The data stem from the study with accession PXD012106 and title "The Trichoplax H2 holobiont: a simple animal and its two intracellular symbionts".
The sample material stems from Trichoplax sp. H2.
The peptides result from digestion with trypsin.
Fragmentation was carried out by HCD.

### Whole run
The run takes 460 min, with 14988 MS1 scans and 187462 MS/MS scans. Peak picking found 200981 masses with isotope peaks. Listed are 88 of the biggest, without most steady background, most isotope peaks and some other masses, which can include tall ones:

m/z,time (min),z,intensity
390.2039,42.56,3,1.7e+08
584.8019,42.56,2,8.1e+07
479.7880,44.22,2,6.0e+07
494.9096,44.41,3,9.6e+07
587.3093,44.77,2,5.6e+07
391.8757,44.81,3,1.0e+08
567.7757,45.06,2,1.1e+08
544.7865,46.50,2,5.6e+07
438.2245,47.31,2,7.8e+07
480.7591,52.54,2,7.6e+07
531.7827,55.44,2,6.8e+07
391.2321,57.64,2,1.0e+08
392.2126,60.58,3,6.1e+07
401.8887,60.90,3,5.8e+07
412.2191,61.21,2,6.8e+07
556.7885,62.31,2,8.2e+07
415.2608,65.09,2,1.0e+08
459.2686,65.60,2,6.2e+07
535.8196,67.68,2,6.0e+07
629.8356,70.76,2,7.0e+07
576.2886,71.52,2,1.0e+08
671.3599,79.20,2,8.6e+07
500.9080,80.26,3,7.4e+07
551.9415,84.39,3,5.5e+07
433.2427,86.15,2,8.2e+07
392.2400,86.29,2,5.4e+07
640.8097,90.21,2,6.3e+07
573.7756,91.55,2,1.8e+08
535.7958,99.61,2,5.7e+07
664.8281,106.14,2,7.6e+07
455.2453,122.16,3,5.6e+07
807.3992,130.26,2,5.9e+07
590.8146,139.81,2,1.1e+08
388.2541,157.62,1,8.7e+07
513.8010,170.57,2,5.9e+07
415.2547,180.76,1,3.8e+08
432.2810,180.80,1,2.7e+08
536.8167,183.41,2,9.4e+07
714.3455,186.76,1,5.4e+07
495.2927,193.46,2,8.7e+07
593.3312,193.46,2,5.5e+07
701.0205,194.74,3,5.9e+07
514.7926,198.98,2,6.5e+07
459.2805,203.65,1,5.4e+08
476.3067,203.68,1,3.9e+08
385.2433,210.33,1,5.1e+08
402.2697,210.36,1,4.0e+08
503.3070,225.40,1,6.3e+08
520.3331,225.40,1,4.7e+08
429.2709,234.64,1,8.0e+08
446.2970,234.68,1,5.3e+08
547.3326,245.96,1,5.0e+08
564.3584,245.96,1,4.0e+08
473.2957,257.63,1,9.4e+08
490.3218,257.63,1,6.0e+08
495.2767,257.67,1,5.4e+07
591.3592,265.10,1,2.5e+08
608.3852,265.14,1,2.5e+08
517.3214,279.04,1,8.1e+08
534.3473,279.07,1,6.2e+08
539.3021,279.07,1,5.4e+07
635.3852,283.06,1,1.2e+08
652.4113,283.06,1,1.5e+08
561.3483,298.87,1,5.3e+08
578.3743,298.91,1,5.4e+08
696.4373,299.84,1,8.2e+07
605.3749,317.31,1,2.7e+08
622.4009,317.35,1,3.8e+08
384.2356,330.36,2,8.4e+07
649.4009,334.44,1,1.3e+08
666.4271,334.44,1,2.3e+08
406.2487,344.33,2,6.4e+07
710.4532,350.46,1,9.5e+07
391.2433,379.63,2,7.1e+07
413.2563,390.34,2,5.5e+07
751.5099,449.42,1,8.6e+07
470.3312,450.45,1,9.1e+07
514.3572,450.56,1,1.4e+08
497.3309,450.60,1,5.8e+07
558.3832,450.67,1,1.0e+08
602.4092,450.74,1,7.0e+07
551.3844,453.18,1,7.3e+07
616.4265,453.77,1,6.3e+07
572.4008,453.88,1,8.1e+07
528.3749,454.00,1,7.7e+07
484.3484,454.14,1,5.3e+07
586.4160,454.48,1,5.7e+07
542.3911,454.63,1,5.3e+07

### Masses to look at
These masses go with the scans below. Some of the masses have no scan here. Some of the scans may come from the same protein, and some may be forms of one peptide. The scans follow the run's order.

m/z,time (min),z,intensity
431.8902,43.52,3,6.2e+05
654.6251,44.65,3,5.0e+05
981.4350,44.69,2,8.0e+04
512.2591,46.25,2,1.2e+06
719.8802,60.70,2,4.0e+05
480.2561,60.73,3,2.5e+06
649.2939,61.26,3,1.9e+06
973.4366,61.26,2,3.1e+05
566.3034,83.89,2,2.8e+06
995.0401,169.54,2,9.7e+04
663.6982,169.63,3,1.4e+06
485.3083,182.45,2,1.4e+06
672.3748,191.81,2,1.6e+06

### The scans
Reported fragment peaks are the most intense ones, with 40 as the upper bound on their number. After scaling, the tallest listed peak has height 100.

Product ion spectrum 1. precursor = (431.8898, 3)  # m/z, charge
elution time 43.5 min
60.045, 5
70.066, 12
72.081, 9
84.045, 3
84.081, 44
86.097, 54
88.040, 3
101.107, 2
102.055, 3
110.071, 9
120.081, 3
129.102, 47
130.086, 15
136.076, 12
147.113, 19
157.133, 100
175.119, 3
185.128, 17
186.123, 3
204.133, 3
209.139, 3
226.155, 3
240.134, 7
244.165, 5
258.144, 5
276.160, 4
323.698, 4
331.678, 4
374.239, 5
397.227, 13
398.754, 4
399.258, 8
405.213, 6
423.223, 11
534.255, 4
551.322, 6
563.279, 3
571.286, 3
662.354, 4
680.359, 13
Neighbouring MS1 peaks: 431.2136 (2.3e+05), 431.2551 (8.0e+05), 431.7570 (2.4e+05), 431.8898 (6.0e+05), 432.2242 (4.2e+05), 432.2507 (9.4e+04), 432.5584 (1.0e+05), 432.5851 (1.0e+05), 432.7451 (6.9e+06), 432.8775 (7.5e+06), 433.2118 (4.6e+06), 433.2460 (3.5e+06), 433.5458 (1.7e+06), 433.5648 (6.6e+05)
Ion assignments: 60.045 -> imm. S, 84.081 -> imm. K-NH3, 86.097 -> imm. L/I, 88.040 -> imm. D, 101.107 -> imm. K, 120.081 -> imm. F, 129.102 -> y1-H2O+, 130.086 -> y1-NH3+, 147.113 -> y1+, 186.123 -> y2-H2O+, 204.133 -> y2+, 323.698 -> y7++, 374.239 -> y4+
Sequence: NRFDDSGKGLGK, probability 0.90

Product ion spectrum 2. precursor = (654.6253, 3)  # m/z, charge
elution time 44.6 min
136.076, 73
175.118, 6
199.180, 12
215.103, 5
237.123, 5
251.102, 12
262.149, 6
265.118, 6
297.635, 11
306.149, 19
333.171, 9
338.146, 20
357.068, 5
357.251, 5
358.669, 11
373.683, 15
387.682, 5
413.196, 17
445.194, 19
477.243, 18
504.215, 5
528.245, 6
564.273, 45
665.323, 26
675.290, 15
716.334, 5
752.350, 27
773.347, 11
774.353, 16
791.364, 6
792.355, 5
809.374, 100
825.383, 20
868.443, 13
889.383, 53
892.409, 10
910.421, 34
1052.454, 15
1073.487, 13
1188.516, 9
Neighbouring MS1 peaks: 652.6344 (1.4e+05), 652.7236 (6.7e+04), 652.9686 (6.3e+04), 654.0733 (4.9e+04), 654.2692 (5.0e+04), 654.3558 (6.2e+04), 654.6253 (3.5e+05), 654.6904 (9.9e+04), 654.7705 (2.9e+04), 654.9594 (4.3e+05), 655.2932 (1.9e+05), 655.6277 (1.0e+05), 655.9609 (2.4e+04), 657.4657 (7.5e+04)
Ion assignments: 136.076 -> imm. Y, 175.118 -> y1+, 215.103 -> int. VD, 237.123 -> int. YT-CO, 262.149 -> y2+, 265.118 -> int. YT, 333.171 -> y6++, 338.146 -> b6++, 387.682 -> b7++, 445.194 -> b8++, 477.243 -> y4+, 528.245 -> b5+, 564.273 -> y5+, 665.323 -> y6+, 675.290 -> b6+, 752.350 -> y7+, 774.353 -> b7+, 791.364 -> y8-H2O+, 792.355 -> y8-NH3+, 809.374 -> y8+, 825.383 -> b8-CH4SO+, 889.383 -> b8+, 892.409 -> y9-H2O+, 910.421 -> y9+, 1052.454 -> b9+, 1073.487 -> y10+, 1188.516 -> y11+
Sequence: AGRENM[+15.9949]VDYTGSTSSQSR, probability 0.99

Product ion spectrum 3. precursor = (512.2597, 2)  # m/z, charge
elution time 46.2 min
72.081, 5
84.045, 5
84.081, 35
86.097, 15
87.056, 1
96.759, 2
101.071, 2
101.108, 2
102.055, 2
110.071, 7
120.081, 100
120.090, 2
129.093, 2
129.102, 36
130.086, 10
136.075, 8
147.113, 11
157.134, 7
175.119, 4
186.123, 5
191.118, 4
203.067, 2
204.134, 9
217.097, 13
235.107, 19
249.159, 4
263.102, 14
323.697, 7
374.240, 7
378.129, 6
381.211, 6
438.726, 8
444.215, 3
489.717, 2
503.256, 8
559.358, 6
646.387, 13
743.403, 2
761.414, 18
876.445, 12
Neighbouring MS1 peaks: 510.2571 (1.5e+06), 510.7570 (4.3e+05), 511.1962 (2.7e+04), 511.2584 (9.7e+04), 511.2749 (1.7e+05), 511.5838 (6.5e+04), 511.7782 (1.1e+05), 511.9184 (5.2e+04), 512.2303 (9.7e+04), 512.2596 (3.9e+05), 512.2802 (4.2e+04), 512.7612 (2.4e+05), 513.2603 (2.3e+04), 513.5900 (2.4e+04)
Against scan 1, this peptide measures about 270.14 Da lighter. Shared peaks include scan 1's y1+, y2+, y4+ and y7++.
Ion assignments: 84.081 -> imm. K-NH3, 86.097 -> imm. L/I, 101.108 -> imm. K, 120.081 -> imm. F, 129.102 -> y1-H2O+, 130.086 -> y1-NH3+, 147.113 -> y1+, 186.123 -> y2-H2O+, 203.067 -> int. DS, 204.134 -> y2+, 235.107 -> a2+, 263.102 -> b2+, 323.697 -> y7++, 374.240 -> y4+, 378.129 -> b3+, 381.211 -> y8++, 438.726 -> y9++, 503.256 -> precursor-H2O++, 559.358 -> y6+, 646.387 -> y7+, 743.403 -> y8-H2O+, 761.414 -> y8+, 876.445 -> y9+
Sequence: FDDSGKGLGK, probability 0.99

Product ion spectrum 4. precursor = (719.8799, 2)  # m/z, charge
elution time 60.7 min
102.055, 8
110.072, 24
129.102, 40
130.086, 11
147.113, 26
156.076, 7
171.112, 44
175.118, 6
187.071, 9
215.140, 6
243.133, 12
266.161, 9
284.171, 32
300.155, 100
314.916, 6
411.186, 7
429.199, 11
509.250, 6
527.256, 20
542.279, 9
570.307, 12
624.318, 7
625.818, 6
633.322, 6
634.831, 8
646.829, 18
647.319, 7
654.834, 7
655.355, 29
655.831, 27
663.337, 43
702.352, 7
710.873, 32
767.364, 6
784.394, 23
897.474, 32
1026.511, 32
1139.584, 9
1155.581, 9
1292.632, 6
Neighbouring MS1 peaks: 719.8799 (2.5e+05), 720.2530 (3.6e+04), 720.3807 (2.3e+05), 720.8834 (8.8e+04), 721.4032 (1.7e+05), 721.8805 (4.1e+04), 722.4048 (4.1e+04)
Ion assignments: 102.055 -> imm. E, 110.072 -> imm. H, 129.102 -> y1-H2O+, 130.086 -> y1-NH3+, 147.113 -> y1+, 171.112 -> b2+, 187.071 -> int. GE, 215.140 -> int. EL-CO, 243.133 -> int. EL, 266.161 -> y2-H2O+, 284.171 -> y2+, 300.155 -> b3+, 429.199 -> int. GELE, 509.250 -> y4-H2O+, 527.256 -> y4+, 542.279 -> b5+, 570.307 -> y9++, 625.818 -> y10-H2O++, 634.831 -> y10++, 646.829 -> b11++, 654.834 -> y11-NH3++, 655.355 -> b6+, 663.337 -> y11++, 710.873 -> precursor-H2O++, 767.364 -> y6-NH3+, 784.394 -> b7+, 897.474 -> y7+, 1026.511 -> y8+, 1139.584 -> y9+, 1155.581 -> b10+, 1292.632 -> b11+
Sequence: IGELELEKNEHK, probability 0.99

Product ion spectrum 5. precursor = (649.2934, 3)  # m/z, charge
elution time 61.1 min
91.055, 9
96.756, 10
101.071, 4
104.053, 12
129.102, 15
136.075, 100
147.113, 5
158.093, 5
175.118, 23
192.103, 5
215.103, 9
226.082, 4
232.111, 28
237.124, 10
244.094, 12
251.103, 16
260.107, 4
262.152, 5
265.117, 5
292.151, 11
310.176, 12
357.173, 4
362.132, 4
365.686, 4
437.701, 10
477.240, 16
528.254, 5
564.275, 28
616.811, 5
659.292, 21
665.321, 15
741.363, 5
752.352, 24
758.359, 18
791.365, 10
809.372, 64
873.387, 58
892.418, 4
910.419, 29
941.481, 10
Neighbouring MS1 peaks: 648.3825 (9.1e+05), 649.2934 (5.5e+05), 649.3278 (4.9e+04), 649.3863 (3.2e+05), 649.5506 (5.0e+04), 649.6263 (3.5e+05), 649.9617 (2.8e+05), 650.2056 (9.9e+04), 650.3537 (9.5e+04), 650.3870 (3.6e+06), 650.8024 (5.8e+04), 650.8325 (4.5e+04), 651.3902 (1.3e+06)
Against scan 2, the neutral mass is about 16.00 Da lighter. The peaks in common include scan 2's y1+, y2+, y4+, y5+, y6+, y7+, y8+ and y9+. Moved by the same mass: that scan's b6+ to 659.292, b7+ to 758.359, b8+ to 873.387.
Ion assignments: 101.071 -> a2+, 104.053 -> imm. M, 136.075 -> imm. Y, 158.093 -> y1-NH3+, 175.118 -> y1+, 215.103 -> int. VD, 226.082 -> int. EN-H2O, 237.124 -> int. YT-CO, 244.094 -> int. EN, 262.152 -> y2+, 265.117 -> int. YT, 477.240 -> y4+, 528.254 -> b5+, 564.275 -> y5+, 659.292 -> b6+, 665.321 -> y6+, 752.352 -> y7+, 758.359 -> b7+, 791.365 -> y8-H2O+, 809.372 -> y8+, 873.387 -> b8+, 892.418 -> y9-H2O+, 910.419 -> y9+
Sequence: AGRENMVDYTGSTSSQSR, probability 0.99

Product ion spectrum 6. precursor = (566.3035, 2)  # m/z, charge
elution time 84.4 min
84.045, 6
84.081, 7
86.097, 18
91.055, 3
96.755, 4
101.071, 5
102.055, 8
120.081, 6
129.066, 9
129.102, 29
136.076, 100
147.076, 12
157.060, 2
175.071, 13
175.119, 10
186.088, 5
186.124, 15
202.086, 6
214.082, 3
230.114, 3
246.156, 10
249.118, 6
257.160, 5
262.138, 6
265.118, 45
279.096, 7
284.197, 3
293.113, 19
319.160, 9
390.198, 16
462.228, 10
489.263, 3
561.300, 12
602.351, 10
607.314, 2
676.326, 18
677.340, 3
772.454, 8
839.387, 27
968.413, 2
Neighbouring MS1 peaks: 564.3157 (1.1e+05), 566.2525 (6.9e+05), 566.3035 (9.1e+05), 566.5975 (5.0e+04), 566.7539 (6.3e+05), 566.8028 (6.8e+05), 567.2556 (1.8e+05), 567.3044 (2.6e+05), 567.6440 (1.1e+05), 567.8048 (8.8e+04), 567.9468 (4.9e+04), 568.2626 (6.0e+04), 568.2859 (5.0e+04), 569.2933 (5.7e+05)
Ion assignments: 84.045 -> imm. Q-NH3, 84.081 -> imm. K-NH3, 86.097 -> imm. L/I, 101.071 -> imm. Q, 147.076 -> a2+, 157.060 -> b2-H2O+, 175.071 -> b2+, 214.082 -> b3-H2O+, 257.160 -> int. AGK, 262.138 -> y2+, 284.197 -> int. GIL, 319.160 -> y3+, 390.198 -> y4+, 489.263 -> y5+, 602.351 -> y6+, 772.454 -> y8+
Sequence: SSGQGILVAGKD, probability 0.99
Likely interfering peptide: YEYDVSEAR/2 at m/z 566.25, with 175.119 -> y1+, 246.156 -> y2+, 293.113 -> b2+, 462.228 -> y4+, 561.300 -> y5+, 676.326 -> y6+, 839.387 -> y7+

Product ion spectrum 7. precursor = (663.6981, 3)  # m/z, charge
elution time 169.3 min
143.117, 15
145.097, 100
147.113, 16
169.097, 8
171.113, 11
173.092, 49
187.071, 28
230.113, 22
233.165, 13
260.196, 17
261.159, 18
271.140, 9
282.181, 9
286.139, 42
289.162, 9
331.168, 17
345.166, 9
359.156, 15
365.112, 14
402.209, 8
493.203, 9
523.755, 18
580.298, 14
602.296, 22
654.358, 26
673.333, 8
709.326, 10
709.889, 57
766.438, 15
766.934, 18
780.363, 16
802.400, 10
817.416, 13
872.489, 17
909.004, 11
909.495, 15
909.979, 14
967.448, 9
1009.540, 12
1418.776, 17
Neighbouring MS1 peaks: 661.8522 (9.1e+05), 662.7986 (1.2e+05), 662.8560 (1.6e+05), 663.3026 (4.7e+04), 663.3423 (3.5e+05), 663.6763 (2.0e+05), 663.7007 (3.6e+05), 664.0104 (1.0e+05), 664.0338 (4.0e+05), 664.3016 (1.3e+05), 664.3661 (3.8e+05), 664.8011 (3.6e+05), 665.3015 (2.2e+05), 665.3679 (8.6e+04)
Ion assignments: 145.097 -> a2+, 147.113 -> y1+, 169.097 -> int. PA, 173.092 -> b2+, 187.071 -> int. GE, 230.113 -> b3+, 260.196 -> y2+, 282.181 -> int. LPA, 286.139 -> int. GEV, 359.156 -> b4+, 709.889 -> y12++, 766.438 -> y13++, 766.934 -> y13++ M+1, 872.489 -> y7+, 909.004 -> y16++, 1009.540 -> y8+, 1418.776 -> y12+
Sequence: TAGEVLPALQHNQEQIIK, probability 0.99

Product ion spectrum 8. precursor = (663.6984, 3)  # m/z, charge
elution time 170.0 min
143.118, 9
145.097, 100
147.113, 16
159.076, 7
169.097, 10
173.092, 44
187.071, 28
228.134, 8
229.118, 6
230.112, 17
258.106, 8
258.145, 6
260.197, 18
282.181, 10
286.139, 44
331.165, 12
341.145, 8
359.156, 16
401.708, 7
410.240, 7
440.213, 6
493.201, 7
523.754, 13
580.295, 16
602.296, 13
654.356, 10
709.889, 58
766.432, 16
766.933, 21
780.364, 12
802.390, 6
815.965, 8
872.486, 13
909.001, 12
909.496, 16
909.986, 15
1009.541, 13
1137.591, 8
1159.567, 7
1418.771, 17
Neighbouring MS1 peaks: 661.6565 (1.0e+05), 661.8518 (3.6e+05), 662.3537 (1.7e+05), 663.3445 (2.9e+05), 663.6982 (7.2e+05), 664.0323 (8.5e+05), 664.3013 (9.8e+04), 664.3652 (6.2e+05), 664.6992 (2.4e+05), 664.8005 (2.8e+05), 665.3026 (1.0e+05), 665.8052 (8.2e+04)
The same precursor as scan 7. The peaks in common include scan 7's y1+, y2+, y7+, y8+, y12+, y12++, y13++ and y16++.
Ion assignments: 145.097 -> a2+, 147.113 -> y1+, 159.076 -> int. GE-CO, 169.097 -> int. PA, 173.092 -> b2+, 187.071 -> int. GE, 229.118 -> int. EV, 230.112 -> b3+, 258.106 -> int. QE, 260.197 -> y2+, 282.181 -> int. LPA, 286.139 -> int. GEV, 341.145 -> b4-H2O+, 359.156 -> b4+, 410.240 -> int. PALQ, 440.213 -> b5-H2O+, 709.889 -> y12++, 766.432 -> y13++, 766.933 -> y13++ M+1, 815.965 -> y14++, 872.486 -> y7+, 909.001 -> y16++, 909.496 -> y16++ M+1, 1009.541 -> y8+, 1137.591 -> y9+, 1418.771 -> y12+
Sequence: TAGEVLPALQHNQEQIIK, probability 0.99

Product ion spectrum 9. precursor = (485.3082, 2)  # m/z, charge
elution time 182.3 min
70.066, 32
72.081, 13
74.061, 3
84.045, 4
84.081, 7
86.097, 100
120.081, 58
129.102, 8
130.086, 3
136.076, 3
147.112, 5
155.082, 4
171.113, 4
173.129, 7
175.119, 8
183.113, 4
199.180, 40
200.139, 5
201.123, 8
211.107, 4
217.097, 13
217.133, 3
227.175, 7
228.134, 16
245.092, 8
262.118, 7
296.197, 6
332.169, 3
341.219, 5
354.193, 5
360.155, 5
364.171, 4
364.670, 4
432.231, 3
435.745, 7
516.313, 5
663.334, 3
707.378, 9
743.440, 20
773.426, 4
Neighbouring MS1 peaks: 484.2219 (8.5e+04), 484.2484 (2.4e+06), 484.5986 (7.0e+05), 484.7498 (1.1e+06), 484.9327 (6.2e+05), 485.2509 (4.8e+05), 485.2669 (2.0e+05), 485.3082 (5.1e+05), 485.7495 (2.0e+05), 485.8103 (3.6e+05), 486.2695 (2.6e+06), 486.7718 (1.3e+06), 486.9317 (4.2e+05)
Ion assignments: 72.081 -> imm. V, 84.045 -> imm. E-H2O, 86.097 -> imm. L/I, 171.113 -> int. IG, 175.119 -> y1+, 199.180 -> a2+, 227.175 -> b2+, 228.134 -> int. IGG, 341.219 -> b4+, 516.313 -> y4+, 743.440 -> y7+
Sequence: LIGGILVER, probability 0.98

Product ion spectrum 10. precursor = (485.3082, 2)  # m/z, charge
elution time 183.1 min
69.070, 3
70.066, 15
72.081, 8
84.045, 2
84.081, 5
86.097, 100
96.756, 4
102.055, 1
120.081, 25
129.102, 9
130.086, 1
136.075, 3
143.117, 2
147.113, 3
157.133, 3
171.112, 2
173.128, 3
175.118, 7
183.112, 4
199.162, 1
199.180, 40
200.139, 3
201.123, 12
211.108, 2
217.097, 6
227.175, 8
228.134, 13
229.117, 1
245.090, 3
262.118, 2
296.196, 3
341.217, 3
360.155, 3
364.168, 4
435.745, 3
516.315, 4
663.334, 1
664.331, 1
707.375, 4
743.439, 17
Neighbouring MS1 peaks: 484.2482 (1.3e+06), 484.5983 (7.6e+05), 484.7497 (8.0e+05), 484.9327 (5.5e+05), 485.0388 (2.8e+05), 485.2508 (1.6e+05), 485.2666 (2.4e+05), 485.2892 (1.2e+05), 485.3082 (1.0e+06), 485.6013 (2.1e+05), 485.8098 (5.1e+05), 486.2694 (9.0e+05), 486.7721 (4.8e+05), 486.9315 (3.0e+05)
Same precursor as scan 9. Recurring here: scan 9's b2+, b4+, y1+, y4+ and y7+.
Ion assignments: 72.081 -> imm. V, 84.045 -> imm. E-H2O, 86.097 -> imm. L/I, 102.055 -> imm. E, 143.117 -> int. IG-CO, 171.112 -> int. IG, 175.118 -> y1+, 199.180 -> a2+, 201.123 -> int. VE-CO, 211.108 -> int. VE-H2O, 227.175 -> b2+, 228.134 -> int. IGG, 229.117 -> int. VE, 341.217 -> b4+, 516.315 -> y4+, 743.439 -> y7+
Sequence: LIGGILVER, probability 0.98

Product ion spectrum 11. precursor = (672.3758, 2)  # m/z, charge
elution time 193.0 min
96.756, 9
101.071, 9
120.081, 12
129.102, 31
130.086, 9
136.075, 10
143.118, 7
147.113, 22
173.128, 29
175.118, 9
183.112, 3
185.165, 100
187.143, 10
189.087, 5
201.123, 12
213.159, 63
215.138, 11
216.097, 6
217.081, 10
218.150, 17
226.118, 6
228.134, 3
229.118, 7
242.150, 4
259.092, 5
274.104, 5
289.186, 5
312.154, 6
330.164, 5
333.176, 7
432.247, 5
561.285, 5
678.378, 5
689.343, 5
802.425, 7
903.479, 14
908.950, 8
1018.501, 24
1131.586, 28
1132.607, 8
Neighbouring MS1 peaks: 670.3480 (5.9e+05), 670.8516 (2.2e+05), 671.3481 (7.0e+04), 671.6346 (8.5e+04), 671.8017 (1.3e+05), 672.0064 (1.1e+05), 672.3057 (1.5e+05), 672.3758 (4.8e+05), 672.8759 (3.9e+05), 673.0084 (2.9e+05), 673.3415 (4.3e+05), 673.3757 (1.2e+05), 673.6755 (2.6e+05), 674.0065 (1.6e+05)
Ion assignments: 101.071 -> imm. Q, 129.102 -> y1-H2O+, 130.086 -> y1-NH3+, 147.113 -> y1+, 185.165 -> a2+, 187.143 -> int. TL-CO, 189.087 -> int. DT-CO, 201.123 -> y2-NH3+, 213.159 -> b2+, 215.138 -> int. TL, 217.081 -> int. DT, 218.150 -> y2+, 229.118 -> int. ID, 242.150 -> int. LQ, 312.154 -> int. IDT-H2O, 330.164 -> int. IDT, 333.176 -> y3+, 432.247 -> y4+, 561.285 -> y5+, 689.343 -> y6+, 802.425 -> y7+, 903.479 -> y8+, 1018.501 -> y9+, 1131.586 -> y10+
Sequence: IVIDTLQEVDAK, probability 0.99

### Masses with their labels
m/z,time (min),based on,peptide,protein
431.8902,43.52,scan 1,NRFDDSGKGLGK,Doublecortin domain-containing protein (B3RTF1)
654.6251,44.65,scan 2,AGRENM[+15.9949]VDYTGSTSSQSR,Doublecortin domain-containing protein (B3RTF1)
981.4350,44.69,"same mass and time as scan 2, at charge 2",AGRENM[+15.9949]VDYTGSTSSQSR,Doublecortin domain-containing protein (B3RTF1)
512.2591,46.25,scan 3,FDDSGKGLGK,Doublecortin domain-containing protein (B3RTF1)
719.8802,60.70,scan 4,IGELELEKNEHK,Prefoldin subunit 2 (B3RIW4)
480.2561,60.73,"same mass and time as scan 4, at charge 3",IGELELEKNEHK,Prefoldin subunit 2 (B3RIW4)
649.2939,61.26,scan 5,AGRENMVDYTGSTSSQSR,Doublecortin domain-containing protein (B3RTF1)
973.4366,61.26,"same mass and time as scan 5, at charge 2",AGRENMVDYTGSTSSQSR,Doublecortin domain-containing protein (B3RTF1)
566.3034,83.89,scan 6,SSGQGILVAGKD,Prefoldin subunit 2 (B3RIW4)
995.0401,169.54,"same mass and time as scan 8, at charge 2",TAGEVLPALQHNQEQIIK,Prefoldin subunit 2 (B3RIW4)
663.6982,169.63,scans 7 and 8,TAGEVLPALQHNQEQIIK,Prefoldin subunit 2 (B3RIW4)
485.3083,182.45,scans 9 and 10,LIGGILVER,Prefoldin subunit 2 (B3RIW4)
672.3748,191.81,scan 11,IVIDTLQEVDAK,Prefoldin subunit 2 (B3RIW4)

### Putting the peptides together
- Scans 1, 2, 3 and 5: 3 peptides of Doublecortin domain-containing protein (TRIADDRAFT_54943, B3RTF1, Trichoplax adhaerens). These scans cover residues 25-54 of its 178 residues.
- Scans 4, 6, 7, 8, 9, 10 and 11: 5 peptides of Prefoldin subunit 2 (TRIADDRAFT_19142, B3RIW4, Trichoplax adhaerens). These scans cover residues 34-57, 63-89 and 132-143 of its 143 residues.